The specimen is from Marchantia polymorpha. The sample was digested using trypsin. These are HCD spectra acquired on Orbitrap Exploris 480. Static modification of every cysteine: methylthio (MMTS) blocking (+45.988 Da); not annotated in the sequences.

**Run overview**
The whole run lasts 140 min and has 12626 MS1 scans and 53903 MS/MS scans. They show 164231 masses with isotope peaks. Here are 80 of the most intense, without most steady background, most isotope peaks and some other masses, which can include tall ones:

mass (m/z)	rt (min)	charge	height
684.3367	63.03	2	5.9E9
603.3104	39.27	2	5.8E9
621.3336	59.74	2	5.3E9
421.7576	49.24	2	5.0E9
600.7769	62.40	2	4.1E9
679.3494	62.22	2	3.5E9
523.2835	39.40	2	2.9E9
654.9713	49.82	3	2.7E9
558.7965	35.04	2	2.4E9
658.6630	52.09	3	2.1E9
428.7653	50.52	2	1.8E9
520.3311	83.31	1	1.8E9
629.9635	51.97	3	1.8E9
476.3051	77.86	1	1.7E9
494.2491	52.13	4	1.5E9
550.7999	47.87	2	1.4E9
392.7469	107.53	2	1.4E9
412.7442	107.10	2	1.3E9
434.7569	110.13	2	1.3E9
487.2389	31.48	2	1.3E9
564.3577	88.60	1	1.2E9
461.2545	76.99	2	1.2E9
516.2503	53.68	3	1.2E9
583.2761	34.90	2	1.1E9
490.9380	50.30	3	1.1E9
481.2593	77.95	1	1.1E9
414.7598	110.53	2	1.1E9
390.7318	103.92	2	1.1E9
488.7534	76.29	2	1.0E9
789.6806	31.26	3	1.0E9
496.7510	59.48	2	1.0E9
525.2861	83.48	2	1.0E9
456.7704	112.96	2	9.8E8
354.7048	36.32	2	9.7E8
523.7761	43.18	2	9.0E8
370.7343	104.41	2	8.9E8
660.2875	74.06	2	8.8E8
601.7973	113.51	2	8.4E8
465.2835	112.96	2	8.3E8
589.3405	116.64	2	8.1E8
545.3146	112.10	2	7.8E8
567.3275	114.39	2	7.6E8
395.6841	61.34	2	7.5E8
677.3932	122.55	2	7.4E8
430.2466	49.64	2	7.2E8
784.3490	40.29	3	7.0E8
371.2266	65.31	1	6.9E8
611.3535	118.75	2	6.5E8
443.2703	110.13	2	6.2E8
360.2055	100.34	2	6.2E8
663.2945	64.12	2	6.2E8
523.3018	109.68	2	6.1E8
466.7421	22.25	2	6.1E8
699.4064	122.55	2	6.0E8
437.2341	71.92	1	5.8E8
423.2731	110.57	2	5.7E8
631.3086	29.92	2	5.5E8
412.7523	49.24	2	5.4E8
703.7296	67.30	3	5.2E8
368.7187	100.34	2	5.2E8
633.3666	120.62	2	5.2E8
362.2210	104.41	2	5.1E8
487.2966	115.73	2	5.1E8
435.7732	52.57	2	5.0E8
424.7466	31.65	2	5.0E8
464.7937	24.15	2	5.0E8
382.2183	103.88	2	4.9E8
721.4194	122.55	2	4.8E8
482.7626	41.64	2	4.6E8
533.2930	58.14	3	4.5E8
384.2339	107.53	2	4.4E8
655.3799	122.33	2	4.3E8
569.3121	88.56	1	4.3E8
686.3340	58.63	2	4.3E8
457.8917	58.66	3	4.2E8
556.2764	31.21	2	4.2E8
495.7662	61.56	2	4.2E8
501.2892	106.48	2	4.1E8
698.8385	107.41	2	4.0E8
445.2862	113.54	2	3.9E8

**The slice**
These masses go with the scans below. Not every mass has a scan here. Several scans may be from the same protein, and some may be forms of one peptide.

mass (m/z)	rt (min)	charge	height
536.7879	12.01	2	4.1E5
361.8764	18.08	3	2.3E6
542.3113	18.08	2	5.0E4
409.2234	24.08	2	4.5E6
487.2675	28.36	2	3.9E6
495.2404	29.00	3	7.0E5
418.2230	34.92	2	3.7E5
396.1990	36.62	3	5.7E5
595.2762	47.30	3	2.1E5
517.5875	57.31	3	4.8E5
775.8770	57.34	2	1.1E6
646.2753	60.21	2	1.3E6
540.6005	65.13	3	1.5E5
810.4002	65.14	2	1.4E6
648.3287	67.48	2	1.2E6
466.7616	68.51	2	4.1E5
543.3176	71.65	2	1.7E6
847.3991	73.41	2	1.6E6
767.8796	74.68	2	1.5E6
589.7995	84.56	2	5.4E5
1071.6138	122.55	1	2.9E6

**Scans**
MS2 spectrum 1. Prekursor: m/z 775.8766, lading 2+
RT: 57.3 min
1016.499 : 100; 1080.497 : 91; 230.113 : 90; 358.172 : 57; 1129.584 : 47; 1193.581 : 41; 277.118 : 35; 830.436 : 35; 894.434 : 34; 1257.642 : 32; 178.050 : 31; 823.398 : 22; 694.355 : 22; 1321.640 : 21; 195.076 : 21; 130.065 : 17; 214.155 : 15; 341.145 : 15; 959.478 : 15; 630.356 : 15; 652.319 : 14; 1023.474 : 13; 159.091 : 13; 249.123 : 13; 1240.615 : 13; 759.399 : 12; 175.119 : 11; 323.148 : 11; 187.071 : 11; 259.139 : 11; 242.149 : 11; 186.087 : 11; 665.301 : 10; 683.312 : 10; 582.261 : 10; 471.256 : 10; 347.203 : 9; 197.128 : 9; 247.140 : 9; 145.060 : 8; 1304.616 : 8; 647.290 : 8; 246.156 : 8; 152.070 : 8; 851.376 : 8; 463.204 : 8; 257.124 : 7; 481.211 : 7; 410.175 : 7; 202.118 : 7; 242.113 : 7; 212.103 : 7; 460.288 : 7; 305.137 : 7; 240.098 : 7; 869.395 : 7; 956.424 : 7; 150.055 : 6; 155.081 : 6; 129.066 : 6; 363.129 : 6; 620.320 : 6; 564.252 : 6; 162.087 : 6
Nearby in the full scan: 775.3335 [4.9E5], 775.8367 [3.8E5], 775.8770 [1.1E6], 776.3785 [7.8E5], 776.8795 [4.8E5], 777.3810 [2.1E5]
Peptide matches:
  TQQLGEAESM[+15.9949]LTAR (prob. 99%)
Protein: Kinesin-like calmodulin-binding protein (MARPO_0012s0174, A0A1L7B568)
Assigned peaks:
175.119 → y1
187.071 → int. GE
202.118 → a2
212.103 → b2-H2O
214.155 → int. QL-CO
230.113 → b2
242.149 → int. QL
246.156 → y2
257.124 → int. QQ
341.145 → b3-NH3
347.203 → y3
358.172 → b3
460.288 → y4
471.256 → b4
630.356 → y6-CH4SO
652.319 → y12-H2O^2
694.355 → y6
759.399 → y7-CH4SO
823.398 → y7
830.436 → y8-CH4SO
894.434 → y8
959.478 → y9-CH4SO
1016.499 → y10-CH4SO
1023.474 → y9
1080.497 → y10
1129.584 → y11-CH4SO
1193.581 → y11
1257.642 → y12-CH4SO
1304.616 → y12-NH3
1321.640 → y12

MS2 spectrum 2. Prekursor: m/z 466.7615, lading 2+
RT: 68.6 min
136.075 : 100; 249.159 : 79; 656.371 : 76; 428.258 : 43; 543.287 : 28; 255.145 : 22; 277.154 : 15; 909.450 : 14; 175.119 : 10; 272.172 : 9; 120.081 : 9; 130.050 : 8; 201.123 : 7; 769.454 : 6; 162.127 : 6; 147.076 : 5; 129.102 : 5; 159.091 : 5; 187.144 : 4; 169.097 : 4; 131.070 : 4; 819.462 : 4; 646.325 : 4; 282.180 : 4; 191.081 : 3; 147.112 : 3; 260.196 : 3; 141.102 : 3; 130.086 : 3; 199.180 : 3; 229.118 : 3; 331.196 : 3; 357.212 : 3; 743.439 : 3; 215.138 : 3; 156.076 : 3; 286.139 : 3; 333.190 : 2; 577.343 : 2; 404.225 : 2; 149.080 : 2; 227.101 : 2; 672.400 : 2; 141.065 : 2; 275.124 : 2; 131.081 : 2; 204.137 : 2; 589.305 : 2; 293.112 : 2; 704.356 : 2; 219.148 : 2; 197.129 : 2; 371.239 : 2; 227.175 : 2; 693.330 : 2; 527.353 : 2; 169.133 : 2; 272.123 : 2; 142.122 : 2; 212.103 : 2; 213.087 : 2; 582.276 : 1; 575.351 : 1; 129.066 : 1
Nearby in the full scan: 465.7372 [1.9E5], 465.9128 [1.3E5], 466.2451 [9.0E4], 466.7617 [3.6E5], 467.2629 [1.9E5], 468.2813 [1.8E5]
Peptide matches:
  YILDGVPR (prob. 99%)
Protein: 3-phosphoshikimate 1-carboxyvinyltransferase (AXG93_93s1370, A0A176WSA0)
Assigned peaks:
136.075 → imm Y
169.133 → int. VP-CO
175.119 → y1
197.129 → int. VP
199.180 → int. IL-CO
201.123 → int. LD-CO
227.175 → int. IL
229.118 → int. LD
249.159 → a2
255.145 → y2-NH3
272.123 → int. DGV
272.172 → y2
277.154 → b2
286.139 → int. LDG
371.239 → y3
428.258 → y4
543.287 → y5
656.371 → y6
769.454 → y7

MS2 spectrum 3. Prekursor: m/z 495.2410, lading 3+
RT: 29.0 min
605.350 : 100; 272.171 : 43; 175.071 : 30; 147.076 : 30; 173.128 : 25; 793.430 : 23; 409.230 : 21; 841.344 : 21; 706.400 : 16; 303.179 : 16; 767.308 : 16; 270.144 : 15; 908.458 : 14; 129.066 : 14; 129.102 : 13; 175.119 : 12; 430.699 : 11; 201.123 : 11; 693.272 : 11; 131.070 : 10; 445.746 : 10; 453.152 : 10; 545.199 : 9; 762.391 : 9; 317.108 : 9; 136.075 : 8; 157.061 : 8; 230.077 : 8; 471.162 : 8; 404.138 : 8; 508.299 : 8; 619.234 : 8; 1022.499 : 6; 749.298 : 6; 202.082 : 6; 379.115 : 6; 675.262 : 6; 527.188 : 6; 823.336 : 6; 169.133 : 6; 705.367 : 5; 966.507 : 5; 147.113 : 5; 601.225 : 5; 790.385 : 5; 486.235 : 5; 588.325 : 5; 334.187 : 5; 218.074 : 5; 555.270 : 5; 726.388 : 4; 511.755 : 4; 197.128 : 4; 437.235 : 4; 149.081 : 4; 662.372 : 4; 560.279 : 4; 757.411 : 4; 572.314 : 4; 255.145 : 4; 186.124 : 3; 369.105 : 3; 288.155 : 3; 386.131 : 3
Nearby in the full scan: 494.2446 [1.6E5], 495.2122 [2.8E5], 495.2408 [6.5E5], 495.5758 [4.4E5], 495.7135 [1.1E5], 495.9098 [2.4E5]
Peptide matches:
  SSLSSNDSTPVHPR (prob. 99%)
Protein: Kinesin-like calmodulin-binding protein (MARPO_0012s0174, A0A1L7B568)
Assigned peaks:
147.076 → a2
157.061 → b2-H2O
169.133 → int. PV-CO
173.128 → int. SL-CO
175.071 → b2
175.119 → y1
197.128 → int. PV
201.123 → int. SL
202.082 → int. SN
230.077 → int. ND
255.145 → y2-NH3
270.144 → b3-H2O
272.171 → y2
288.155 → b3
303.179 → y5^2
317.108 → int. SND
334.187 → int. PVH
404.138 → int. SSND
409.230 → y3
508.299 → y4
511.755 → y9^2
555.270 → y10^2
588.325 → y5-NH3
605.350 → y5
706.400 → y6
793.430 → y7
908.458 → y8
1022.499 → y9

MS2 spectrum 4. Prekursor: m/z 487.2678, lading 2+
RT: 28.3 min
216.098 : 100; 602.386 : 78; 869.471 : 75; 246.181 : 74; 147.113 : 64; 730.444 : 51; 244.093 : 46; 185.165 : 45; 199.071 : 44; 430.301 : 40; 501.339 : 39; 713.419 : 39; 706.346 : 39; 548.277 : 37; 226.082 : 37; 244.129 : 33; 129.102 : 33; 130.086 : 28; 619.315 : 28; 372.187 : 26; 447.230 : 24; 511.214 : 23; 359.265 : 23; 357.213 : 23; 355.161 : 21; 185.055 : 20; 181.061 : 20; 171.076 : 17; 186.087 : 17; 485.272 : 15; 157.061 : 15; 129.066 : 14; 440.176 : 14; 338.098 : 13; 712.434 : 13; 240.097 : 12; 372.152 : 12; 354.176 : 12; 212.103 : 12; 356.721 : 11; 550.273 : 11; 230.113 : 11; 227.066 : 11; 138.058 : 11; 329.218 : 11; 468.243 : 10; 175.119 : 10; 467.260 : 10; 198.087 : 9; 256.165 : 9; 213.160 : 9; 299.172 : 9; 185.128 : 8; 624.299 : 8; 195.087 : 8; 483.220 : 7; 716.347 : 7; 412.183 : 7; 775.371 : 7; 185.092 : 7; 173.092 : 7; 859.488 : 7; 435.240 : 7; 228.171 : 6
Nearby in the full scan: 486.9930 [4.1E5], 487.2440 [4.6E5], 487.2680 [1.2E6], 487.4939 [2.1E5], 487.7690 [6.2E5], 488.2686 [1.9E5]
Peptide matches:
  NEQTAAIVK (prob. 99%)
Protein: Kinesin-like calmodulin-binding protein (MARPO_0012s0174, A0A1L7B568)
Assigned peaks:
129.102 → y1-H2O
130.086 → y1-NH3
147.113 → y1
173.092 → int. TA
185.128 → int. AI
185.165 → int. IV-CO
212.103 → int. QT-H2O
213.160 → int. IV
216.098 → a2
226.082 → b2-H2O
227.066 → b2-NH3
228.171 → y2-H2O
230.113 → int. QT
244.093 → b2
244.129 → int. TAA
246.181 → y2
256.165 → int. AAI
356.721 → y7-H2O^2
357.213 → y7-NH3^2
359.265 → y3
372.152 → b3
372.187 → int. QTAA
430.301 → y4
501.339 → y5
602.386 → y6
712.434 → y7-H2O
713.419 → y7-NH3
730.444 → y7
859.488 → y8

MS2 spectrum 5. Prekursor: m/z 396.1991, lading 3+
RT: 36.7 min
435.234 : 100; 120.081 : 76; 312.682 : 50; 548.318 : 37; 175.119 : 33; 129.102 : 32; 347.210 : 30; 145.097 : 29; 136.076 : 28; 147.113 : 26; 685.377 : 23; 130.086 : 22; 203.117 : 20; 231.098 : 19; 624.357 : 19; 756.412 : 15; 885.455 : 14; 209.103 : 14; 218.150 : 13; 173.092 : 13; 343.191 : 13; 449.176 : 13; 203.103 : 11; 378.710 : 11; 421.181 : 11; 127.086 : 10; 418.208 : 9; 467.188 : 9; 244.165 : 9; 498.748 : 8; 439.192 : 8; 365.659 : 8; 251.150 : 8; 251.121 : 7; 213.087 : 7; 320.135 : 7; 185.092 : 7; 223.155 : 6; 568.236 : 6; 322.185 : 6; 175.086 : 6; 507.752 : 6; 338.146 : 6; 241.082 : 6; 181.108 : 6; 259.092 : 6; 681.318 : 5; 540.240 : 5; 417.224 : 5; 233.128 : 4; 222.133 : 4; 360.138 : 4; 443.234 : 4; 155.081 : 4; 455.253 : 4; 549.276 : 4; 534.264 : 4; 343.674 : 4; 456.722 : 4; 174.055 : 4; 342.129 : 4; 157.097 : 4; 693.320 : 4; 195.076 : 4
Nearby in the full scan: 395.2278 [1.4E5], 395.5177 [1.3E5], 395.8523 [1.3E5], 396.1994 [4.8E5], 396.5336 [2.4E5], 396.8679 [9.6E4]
Peptide matches:
  ATEEAHIPYR (prob. 99%)
Protein: Kinesin-like calmodulin-binding protein (MARPO_0012s0174, A0A1L7B568)
Assigned peaks:
136.076 → imm Y
145.097 → a2
155.081 → b2-H2O
173.092 → b2
175.119 → y1
320.135 → int. EAH-H2O
322.185 → int. AHI
338.146 → int. EAH
342.129 → int. TEE-H2O
343.191 → y5^2
360.138 → int. TEE
378.710 → y6^2
417.224 → y3-H2O
418.208 → y3-NH3
435.234 → y3
443.234 → y7^2
467.188 → int. EEAH
498.748 → y8-H2O^2
507.752 → y8^2
548.318 → y4
549.276 → y9-H2O^2
685.377 → y5
756.412 → y6
885.455 → y7

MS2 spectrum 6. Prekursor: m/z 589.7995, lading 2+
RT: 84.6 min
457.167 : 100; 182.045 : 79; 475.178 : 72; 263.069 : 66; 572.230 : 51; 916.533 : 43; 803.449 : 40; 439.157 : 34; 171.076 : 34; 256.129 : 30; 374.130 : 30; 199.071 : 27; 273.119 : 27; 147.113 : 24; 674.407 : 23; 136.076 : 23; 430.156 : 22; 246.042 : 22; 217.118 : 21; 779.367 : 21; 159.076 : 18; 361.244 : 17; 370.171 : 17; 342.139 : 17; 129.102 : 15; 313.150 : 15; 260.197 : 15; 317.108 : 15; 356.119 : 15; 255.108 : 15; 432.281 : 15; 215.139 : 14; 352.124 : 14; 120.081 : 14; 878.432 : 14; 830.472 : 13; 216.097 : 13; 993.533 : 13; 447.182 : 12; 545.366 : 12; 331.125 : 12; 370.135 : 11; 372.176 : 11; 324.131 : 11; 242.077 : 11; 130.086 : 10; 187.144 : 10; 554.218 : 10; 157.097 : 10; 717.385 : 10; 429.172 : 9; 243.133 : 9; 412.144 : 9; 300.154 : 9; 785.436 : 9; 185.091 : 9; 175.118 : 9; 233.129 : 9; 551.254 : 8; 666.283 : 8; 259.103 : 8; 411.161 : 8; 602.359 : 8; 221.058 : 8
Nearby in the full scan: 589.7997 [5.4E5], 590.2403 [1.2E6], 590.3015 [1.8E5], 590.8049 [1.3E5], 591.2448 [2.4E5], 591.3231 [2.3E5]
Peptide matches:
  DM[+15.9949]LEELATLK (prob. 99%)
Protein: Kinesin-like calmodulin-binding protein (MARPO_0012s0174, A0A1L7B568)
Assigned peaks:
129.102 → y1-H2O
130.086 → y1-NH3
147.113 → y1
199.071 → b2-CH4SO
260.197 → y2
263.069 → b2
361.244 → y3
372.176 → int. LEE
432.281 → y4
545.366 → y5
674.407 → y6
785.436 → y7-H2O
803.449 → y7
916.533 → y8

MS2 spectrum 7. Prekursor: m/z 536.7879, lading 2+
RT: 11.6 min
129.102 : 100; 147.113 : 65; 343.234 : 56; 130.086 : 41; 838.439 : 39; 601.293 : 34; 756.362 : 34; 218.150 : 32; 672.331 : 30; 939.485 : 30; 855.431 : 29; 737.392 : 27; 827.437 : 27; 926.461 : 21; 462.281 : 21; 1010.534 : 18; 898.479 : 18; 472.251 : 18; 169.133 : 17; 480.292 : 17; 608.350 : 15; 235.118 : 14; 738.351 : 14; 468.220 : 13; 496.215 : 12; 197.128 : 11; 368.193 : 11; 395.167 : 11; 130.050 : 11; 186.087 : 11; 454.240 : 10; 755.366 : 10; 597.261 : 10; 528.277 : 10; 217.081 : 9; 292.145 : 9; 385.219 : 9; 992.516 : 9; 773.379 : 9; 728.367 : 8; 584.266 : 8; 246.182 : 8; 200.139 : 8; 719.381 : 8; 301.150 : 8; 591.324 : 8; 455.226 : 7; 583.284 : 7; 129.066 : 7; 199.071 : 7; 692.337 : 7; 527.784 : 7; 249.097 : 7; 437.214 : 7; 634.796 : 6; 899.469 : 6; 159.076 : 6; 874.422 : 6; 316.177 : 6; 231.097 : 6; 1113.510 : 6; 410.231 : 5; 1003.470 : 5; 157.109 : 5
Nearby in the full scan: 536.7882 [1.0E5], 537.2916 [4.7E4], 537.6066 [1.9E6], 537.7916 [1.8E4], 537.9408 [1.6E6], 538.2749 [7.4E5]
Peptide matches: no peptide assigned
Some peaks fit a peptide that may have been co-isolated: KAGQSEATTEQHPVK, charge 3, m/z 537.61; its peaks: y1 147.113, b2 200.139, y2 246.182, y3 343.234, b4 385.219, b5 472.251, y4 480.292, b6 601.293, y5 608.350, b7 672.331, y6 737.392, b8 773.379, y7 838.439, b9 874.422, y8 939.485, b10 1003.470

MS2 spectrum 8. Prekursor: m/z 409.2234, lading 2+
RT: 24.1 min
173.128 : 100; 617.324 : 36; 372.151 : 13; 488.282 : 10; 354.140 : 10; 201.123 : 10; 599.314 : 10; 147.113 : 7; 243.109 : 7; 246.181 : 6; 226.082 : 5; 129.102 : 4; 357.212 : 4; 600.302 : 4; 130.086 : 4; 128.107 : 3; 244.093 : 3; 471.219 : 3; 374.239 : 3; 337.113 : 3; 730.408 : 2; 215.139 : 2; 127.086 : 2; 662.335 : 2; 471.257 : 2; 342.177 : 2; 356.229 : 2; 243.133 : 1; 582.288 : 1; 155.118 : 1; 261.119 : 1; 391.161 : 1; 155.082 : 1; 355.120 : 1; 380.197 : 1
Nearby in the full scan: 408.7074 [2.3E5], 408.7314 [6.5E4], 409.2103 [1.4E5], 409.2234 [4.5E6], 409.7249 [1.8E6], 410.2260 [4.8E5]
Peptide matches:
  SLENQVK (prob. 98%)
Protein: Kinesin-like calmodulin-binding protein (MARPO_0012s0174, A0A1L7B568)
Assigned peaks:
129.102 → y1-H2O
130.086 → y1-NH3
147.113 → y1
173.128 → a2
201.123 → b2
215.139 → int. LE-CO
226.082 → int. EN-H2O
243.109 → int. NQ
243.133 → int. LE
244.093 → int. EN
246.181 → y2
342.177 → int. NQV
354.140 → int. ENQ-H2O
356.229 → y3-H2O
357.212 → y3-NH3
372.151 → int. ENQ
374.239 → y3
471.219 → int. ENQV
471.257 → y4-NH3
488.282 → y4
599.314 → y5-H2O
600.302 → y5-NH3
617.324 → y5
730.408 → y6

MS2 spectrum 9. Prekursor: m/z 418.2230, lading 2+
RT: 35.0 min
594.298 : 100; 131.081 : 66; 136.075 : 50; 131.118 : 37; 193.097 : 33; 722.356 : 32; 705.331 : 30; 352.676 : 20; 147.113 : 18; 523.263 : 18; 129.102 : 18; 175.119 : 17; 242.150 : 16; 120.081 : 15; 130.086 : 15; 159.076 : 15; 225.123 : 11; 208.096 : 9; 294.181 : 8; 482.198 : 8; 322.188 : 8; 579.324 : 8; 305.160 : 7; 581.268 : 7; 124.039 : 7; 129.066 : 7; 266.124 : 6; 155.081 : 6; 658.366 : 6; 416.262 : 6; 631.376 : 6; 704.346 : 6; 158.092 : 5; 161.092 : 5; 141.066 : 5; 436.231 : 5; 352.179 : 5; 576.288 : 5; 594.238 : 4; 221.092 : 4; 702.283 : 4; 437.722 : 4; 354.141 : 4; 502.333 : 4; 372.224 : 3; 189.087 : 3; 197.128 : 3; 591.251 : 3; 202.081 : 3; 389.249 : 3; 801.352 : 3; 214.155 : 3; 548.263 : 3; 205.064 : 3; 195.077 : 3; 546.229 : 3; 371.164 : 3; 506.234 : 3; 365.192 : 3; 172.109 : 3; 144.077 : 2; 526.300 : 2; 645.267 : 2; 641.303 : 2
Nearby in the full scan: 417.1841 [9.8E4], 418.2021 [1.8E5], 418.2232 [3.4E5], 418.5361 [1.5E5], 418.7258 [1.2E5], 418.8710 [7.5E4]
Peptide matches:
  LQASNFR (prob. 99%)
Protein: Uncharacterized protein (AXG93_3661s1470, A0A176VLD4)
Assigned peaks:
120.081 → imm F
131.081 → int. AS-CO
141.066 → int. AS-H2O
158.092 → y1-NH3
159.076 → int. AS
175.119 → y1
202.081 → int. SN
214.155 → a2
225.123 → b2-NH3
242.150 → b2
305.160 → y2-NH3
322.188 → y2
352.676 → y6-H2O^2
436.231 → y3
506.234 → y4-NH3
523.263 → y4
576.288 → y5-H2O
594.298 → y5
704.346 → y6-H2O
705.331 → y6-NH3
722.356 → y6

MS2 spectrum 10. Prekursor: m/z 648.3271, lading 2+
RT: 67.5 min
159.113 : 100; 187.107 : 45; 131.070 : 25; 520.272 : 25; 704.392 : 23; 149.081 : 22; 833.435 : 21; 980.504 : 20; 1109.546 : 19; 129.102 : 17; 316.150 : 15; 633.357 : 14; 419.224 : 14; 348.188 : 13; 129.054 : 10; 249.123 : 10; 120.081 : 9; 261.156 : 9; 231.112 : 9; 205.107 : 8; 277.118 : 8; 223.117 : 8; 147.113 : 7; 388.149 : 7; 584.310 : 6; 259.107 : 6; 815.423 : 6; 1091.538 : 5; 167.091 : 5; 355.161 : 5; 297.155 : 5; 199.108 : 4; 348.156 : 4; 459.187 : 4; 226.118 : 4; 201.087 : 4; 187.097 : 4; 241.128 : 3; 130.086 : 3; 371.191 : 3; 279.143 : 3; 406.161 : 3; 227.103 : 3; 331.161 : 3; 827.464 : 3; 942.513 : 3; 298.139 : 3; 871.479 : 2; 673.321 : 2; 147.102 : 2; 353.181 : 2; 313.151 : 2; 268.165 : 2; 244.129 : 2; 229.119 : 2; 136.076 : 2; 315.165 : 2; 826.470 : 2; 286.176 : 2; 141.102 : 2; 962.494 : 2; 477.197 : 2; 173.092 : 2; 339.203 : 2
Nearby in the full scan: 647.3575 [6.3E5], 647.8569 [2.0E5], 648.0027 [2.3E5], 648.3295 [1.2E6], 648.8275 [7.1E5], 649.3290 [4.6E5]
Peptide matches:
  SVEFEALTASNK (prob. 99%)
Protein: Kinesin-like calmodulin-binding protein (MARPO_0012s0174, A0A1L7B568)
Assigned peaks:
120.081 → imm F
129.102 → y1-H2O
130.086 → y1-NH3
147.113 → y1
159.113 → a2
173.092 → int. TA
187.107 → b2
201.087 → int. EA
229.119 → int. VE
244.129 → y2-NH3
249.123 → int. EF-CO
259.107 → int. EF-H2O
261.156 → y2
268.165 → int. ALT-H2O
277.118 → int. EF
286.176 → int. ALT
298.139 → b3-H2O
316.150 → b3
331.161 → y3-NH3
348.156 → int. FEA
348.188 → y3
388.149 → int. EFE-H2O
406.161 → int. EFE
419.224 → y4
477.197 → int. EFEA
520.272 → y5
633.357 → y6
704.392 → y7
815.423 → y8-H2O
833.435 → y8
962.494 → y9-H2O
980.504 → y9
1091.538 → y10-H2O
1109.546 → y10

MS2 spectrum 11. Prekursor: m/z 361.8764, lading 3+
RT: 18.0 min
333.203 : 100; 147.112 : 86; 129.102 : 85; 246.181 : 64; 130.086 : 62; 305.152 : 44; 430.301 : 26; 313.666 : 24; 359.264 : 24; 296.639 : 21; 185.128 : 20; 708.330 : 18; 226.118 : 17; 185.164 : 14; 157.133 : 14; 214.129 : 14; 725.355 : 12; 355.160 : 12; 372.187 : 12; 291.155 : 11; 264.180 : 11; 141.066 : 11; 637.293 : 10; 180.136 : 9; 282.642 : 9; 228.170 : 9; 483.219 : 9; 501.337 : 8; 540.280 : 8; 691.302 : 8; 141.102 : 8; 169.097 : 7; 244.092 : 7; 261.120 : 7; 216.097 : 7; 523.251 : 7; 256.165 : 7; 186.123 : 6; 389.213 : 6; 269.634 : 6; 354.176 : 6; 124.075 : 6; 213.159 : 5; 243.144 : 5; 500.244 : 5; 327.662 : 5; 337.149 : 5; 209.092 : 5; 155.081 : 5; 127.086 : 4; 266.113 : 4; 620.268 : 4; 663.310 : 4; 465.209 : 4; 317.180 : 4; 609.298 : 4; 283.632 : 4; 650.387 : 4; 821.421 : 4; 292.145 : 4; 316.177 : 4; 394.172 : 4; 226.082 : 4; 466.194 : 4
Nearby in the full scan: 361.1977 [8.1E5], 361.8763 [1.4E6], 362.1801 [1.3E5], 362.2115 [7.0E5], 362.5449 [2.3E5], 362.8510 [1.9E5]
Relative to scan 4, the neutral mass is about 110.09 Da heavier. Shared peaks include scan 4's y1, y2, y3, y4 and y5.
Peptide matches:
  KNEQT[-18.0106]AAIVK (prob. 90%)
Protein: Kinesin-like calmodulin-binding protein (MARPO_0012s0174, A0A1L7B568)
Assigned peaks:
127.086 → int. T[-18.0106]A-CO
129.102 → y1-H2O
130.086 → y1-NH3
147.112 → y1
155.081 → int. T[-18.0106]A
157.133 → int. AI-CO
180.136 → y3^2
185.128 → int. AI
185.164 → int. IV-CO
213.159 → int. IV
216.097 → int. NE-CO
226.082 → int. NE-H2O
226.118 → b2-NH3
228.170 → y2-H2O
243.144 → b2
244.092 → int. NE
246.181 → y2
256.165 → int. AAI
283.632 → b5-NH3^2
292.145 → b5^2
327.662 → b6^2
354.176 → b3-H2O
355.160 → b3-NH3
359.264 → y3
372.187 → b3
430.301 → y4
483.219 → b4-NH3
500.244 → b4
501.337 → y5
637.293 → b6-NH3
708.330 → b7-NH3
725.355 → b7

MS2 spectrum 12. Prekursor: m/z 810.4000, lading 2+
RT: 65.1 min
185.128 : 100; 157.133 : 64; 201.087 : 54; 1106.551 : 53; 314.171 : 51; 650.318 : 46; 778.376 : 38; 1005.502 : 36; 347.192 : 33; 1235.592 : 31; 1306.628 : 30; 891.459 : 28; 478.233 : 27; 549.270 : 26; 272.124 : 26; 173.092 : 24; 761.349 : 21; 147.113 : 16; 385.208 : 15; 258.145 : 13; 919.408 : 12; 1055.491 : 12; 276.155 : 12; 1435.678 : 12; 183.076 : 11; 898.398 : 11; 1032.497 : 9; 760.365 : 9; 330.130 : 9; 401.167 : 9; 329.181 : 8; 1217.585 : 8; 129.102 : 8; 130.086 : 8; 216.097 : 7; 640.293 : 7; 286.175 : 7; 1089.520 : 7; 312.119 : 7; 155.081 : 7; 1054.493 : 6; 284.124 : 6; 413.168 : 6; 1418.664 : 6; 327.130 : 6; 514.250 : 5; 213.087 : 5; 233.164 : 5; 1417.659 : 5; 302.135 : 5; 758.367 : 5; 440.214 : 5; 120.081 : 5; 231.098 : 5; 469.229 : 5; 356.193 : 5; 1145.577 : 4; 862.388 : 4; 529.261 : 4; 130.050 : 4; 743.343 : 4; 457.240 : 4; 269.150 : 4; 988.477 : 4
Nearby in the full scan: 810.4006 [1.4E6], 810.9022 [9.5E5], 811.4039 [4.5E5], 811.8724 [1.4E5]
Peptide matches:
  LAEAETNLQTAMAEK (prob. 99%)
Protein: Kinesin-like calmodulin-binding protein (MARPO_0012s0174, A0A1L7B568)
Assigned peaks:
129.102 → y1-H2O
130.086 → y1-NH3
147.113 → y1
155.081 → int. TA-H2O
157.133 → a2
173.092 → int. TA
183.076 → int. AE-H2O
185.128 → b2
201.087 → int. AE
213.087 → int. ET-H2O
216.097 → int. TN
231.098 → int. ET
258.145 → y2-H2O
272.124 → int. AEA
276.155 → y2
284.124 → int. AET-H2O
286.175 → a3
302.135 → int. AET
312.119 → int. EAE-H2O
314.171 → b3
329.181 → y3-H2O
330.130 → int. EAE
347.192 → y3
356.193 → int. NLQ
385.208 → b4
401.167 → int. AEAE
457.240 → int. TNLQ
478.233 → y4
514.250 → b5
549.270 → y5
650.318 → y6
760.365 → y7-H2O
761.349 → y7-NH3
778.376 → y7
891.459 → y8
988.477 → y9-NH3
1005.502 → y9
1089.520 → y10-NH3
1106.551 → y10
1217.585 → y11-H2O
1235.592 → y11
1306.628 → y12
1417.659 → y13-H2O
1418.664 → y13-H2O isotope
1435.678 → y13

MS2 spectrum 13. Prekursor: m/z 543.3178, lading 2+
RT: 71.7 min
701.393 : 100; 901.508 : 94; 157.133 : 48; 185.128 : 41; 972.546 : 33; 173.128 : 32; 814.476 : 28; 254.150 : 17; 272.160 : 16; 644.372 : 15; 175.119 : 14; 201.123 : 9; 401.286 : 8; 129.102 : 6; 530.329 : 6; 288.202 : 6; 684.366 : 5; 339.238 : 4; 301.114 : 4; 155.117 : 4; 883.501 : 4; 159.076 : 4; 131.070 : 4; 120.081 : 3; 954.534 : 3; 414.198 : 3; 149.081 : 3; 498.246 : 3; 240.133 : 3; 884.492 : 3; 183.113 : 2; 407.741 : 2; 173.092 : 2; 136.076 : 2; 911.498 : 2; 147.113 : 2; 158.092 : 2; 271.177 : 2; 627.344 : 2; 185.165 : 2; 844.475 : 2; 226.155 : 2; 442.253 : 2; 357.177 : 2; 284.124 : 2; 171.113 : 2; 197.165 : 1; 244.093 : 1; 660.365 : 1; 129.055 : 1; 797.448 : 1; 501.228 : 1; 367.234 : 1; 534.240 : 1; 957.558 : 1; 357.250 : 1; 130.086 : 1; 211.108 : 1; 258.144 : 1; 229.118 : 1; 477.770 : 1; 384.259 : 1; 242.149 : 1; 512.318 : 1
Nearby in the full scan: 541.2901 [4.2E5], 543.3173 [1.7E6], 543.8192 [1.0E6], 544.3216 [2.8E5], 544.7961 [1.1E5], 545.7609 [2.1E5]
Peptide matches:
  LASLGNEILR (prob. 99%)
Protein: Serine/threonine-protein phosphatase 4 regulatory subunit 3-like central domain-containing protein (Mp_7g09510, A0AAF6BXT1)
Assigned peaks:
157.133 → a2
158.092 → y1-NH3
159.076 → int. AS
171.113 → int. LG
173.128 → int. SL-CO
175.119 → y1
183.113 → int. SL-H2O
185.128 → b2
201.123 → int. SL
240.133 → int. SLG-H2O
244.093 → int. NE
254.150 → b3-H2O
258.144 → int. SLG
271.177 → y2-NH3
272.160 → b3
288.202 → y2
301.114 → int. GNE
357.177 → int. NEI
367.234 → b4-H2O
384.259 → y3-NH3
401.286 → y3
407.741 → y7^2
414.198 → int. LGNE
442.253 → y8-H2O^2
477.770 → y9-H2O^2
512.318 → y4-H2O
530.329 → y4
627.344 → y5-NH3
644.372 → y5
684.366 → y6-NH3
701.393 → y6
797.448 → y7-NH3
814.476 → y7
883.501 → y8-H2O
901.508 → y8
954.534 → y9-H2O
972.546 → y9

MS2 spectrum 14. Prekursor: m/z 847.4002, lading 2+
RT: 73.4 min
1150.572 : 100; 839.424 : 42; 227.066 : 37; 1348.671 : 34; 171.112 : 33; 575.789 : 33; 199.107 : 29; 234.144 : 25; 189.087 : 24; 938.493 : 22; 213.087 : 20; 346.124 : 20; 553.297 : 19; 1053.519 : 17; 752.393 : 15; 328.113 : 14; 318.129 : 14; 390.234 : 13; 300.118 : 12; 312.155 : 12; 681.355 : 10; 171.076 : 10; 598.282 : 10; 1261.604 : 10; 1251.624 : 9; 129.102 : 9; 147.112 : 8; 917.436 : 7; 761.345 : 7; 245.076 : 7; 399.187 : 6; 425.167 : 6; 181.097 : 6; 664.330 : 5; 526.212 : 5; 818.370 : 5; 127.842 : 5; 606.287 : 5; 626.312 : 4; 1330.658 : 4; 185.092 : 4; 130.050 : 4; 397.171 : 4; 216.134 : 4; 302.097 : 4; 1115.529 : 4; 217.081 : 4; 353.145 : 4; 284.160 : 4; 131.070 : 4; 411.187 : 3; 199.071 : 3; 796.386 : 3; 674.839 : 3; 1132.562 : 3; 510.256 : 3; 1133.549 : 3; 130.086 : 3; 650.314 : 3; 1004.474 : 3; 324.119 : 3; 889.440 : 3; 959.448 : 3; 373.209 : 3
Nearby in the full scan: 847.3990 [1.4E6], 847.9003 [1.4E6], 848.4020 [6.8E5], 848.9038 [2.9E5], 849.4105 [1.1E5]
Peptide matches:
  [+42.0106]-SDTPTPDVSAQYGVSK (prob. 99%)
Protein: Kinesin-like calmodulin-binding protein (MARPO_0012s0174, A0A1L7B568)
Assigned peaks:
129.102 → y1-H2O
130.050 → b1
130.086 → y1-NH3
147.112 → y1
171.112 → int. TP-CO
181.097 → int. TP-H2O
185.092 → int. PD-CO
199.107 → int. TP
213.087 → int. PD
216.134 → y2-H2O
217.081 → a2
227.066 → b2-H2O
234.144 → y2
245.076 → b2
312.155 → int. PDV
318.129 → a3
328.113 → b3-H2O
346.124 → b3
373.209 → y4-NH3
390.234 → y4
399.187 → int. PDVS
411.187 → int. PTPD
425.167 → b4-H2O
510.256 → int. PTPDV
526.212 → b5-H2O
553.297 → y5
575.789 → y11^2
598.282 → int. PDVSAQ
626.312 → y12^2
664.330 → y6-NH3
674.839 → y13^2
681.355 → y6
752.393 → y7
839.424 → y8
938.493 → y9
1053.519 → y10
1132.562 → y11-H2O
1133.549 → y11-NH3
1150.572 → y11
1251.624 → y12
1330.658 → y13-H2O
1348.671 → y13

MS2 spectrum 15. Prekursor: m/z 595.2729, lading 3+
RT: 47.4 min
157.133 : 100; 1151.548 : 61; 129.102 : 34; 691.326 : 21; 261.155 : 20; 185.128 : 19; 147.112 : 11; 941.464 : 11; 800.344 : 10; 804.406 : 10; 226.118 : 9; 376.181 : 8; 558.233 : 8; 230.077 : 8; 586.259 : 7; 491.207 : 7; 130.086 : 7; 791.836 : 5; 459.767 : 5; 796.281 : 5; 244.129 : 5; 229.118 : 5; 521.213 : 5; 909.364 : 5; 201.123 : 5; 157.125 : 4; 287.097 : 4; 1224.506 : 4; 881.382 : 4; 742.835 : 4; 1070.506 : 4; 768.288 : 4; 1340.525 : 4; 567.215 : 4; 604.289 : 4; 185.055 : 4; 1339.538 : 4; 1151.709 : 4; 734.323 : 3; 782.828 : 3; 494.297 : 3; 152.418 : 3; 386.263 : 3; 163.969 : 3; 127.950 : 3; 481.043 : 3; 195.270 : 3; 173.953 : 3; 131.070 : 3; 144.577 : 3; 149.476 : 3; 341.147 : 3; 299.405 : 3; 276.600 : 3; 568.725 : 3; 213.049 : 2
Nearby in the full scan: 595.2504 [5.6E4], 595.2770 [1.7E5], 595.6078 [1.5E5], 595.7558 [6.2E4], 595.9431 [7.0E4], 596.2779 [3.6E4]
Peptide matches:
  AIDNGNEEHISLDDNK (prob. 99%)
Protein: Kinesin-like calmodulin-binding protein (MARPO_0012s0174, A0A1L7B568)
Assigned peaks:
129.102 → y1-H2O
130.086 → y1-NH3
147.112 → y1
157.133 → a2
185.128 → b2
201.123 → int. IS
229.118 → int. ID
230.077 → int. DN
244.129 → y2-NH3
261.155 → y2
287.097 → int. DNG
376.181 → y3
491.207 → y4
604.289 → y5
691.326 → y6
734.323 → y13-NH3^2
742.835 → y13^2
791.836 → y14-NH3^2
800.344 → y14^2
804.406 → y7
941.464 → y8
1070.506 → y9

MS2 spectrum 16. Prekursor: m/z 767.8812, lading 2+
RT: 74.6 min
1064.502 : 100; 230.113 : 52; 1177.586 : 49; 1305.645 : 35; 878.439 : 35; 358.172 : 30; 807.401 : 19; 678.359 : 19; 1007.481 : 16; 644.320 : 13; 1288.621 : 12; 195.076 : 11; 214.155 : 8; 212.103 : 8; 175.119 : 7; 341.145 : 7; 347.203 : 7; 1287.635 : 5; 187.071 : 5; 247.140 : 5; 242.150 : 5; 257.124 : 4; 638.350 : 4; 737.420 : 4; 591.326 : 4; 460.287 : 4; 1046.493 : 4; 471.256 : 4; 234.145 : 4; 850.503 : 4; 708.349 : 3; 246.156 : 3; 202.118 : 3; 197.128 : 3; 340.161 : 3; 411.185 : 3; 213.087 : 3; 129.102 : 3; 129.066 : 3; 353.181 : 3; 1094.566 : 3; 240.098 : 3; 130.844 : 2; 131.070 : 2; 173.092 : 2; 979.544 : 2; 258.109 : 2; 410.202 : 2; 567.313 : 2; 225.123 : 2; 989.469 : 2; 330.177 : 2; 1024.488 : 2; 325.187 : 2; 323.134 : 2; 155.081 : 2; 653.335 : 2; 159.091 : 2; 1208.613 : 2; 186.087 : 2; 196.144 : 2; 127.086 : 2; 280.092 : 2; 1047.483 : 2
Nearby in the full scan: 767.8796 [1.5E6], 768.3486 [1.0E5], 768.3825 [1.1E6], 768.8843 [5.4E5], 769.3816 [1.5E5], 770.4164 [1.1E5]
Compared with scan 1, this peptide measures about 15.99 Da lighter. Shared peaks include scan 1's b2, b3, b4, y1, y2, y3 and y4. Moved by the same mass: that scan's y6 to 678.359, y7 to 807.401, y8 to 878.439, y9 to 1007.481, y10 to 1064.502.
Peptide matches:
  TQQLGEAESMLTAR (prob. 99%)
Protein: Kinesin-like calmodulin-binding protein (MARPO_0012s0174, A0A1L7B568)
Assigned peaks:
155.081 → int. TA-H2O
173.092 → int. TA
175.119 → y1
187.071 → int. GE
202.118 → a2
212.103 → b2-H2O
213.087 → b2-NH3
214.155 → int. QL-CO
230.113 → b2
240.098 → int. GEA-H2O
242.150 → int. QL
246.156 → y2
257.124 → int. QQ
258.109 → int. GEA
330.177 → a3
340.161 → b3-H2O
341.145 → b3-NH3
347.203 → y3
358.172 → b3
460.287 → y4
471.256 → b4
591.326 → y5
644.320 → y12-H2O^2
678.359 → y6
708.349 → y13-H2O^2
807.401 → y7
878.439 → y8
989.469 → y9-H2O
1007.481 → y9
1046.493 → y10-H2O
1047.483 → y10-NH3
1064.502 → y10
1177.586 → y11
1287.635 → y12-H2O
1288.621 → y12-NH3
1305.645 → y12

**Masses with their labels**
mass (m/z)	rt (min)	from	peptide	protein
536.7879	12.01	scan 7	unknown	-
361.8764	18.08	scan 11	KNEQT[-18.0106]AAIVK	Kinesin-like calmodulin-binding protein (A0A1L7B568)
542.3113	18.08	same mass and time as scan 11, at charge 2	KNEQT[-18.0106]AAIVK	Kinesin-like calmodulin-binding protein (A0A1L7B568)
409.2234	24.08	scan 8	SLENQVK	Kinesin-like calmodulin-binding protein (A0A1L7B568)
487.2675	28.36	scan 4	NEQTAAIVK	Kinesin-like calmodulin-binding protein (A0A1L7B568)
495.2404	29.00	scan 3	SSLSSNDSTPVHPR	Kinesin-like calmodulin-binding protein (A0A1L7B568)
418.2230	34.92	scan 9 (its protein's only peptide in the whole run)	LQASNFR	Uncharacterized protein (A0A176VLD4) (rests on one peptide)
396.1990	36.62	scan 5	ATEEAHIPYR	Kinesin-like calmodulin-binding protein (A0A1L7B568)
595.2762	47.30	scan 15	AIDNGNEEHISLDDNK	Kinesin-like calmodulin-binding protein (A0A1L7B568)
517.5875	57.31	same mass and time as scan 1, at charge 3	TQQLGEAESM[+15.9949]LTAR	Kinesin-like calmodulin-binding protein (A0A1L7B568)
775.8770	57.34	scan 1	TQQLGEAESM[+15.9949]LTAR	Kinesin-like calmodulin-binding protein (A0A1L7B568)
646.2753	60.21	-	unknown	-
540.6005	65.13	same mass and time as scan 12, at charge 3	LAEAETNLQTAMAEK	Kinesin-like calmodulin-binding protein (A0A1L7B568)
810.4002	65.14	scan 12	LAEAETNLQTAMAEK	Kinesin-like calmodulin-binding protein (A0A1L7B568)
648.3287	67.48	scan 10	SVEFEALTASNK	Kinesin-like calmodulin-binding protein (A0A1L7B568)
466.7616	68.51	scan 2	YILDGVPR	3-phosphoshikimate 1-carboxyvinyltransferase (A0A176WSA0)
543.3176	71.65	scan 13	LASLGNEILR	Serine/threonine-protein phosphatase 4 regulatory subunit 3-like central domain-containing protein (A0AAF6BXT1)
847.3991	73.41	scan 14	[+42.0106]-SDTPTPDVSAQYGVSK	Kinesin-like calmodulin-binding protein (A0A1L7B568)
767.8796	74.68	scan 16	TQQLGEAESMLTAR	Kinesin-like calmodulin-binding protein (A0A1L7B568)
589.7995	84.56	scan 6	DM[+15.9949]LEELATLK	Kinesin-like calmodulin-binding protein (A0A1L7B568)
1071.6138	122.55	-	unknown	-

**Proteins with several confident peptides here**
- Scans 1, 3, 4, 5, 6, 8, 10, 11, 12, 14, 15 and 16: 11 peptides of Kinesin-like calmodulin-binding protein (MARPO_0012s0174, A0A1L7B568). These scans cover residues 2-17, 19-32, 369-384, 692-701, 725-739, 786-792, 866-891, 906-915 and 1216-1225 of its 1331 residues.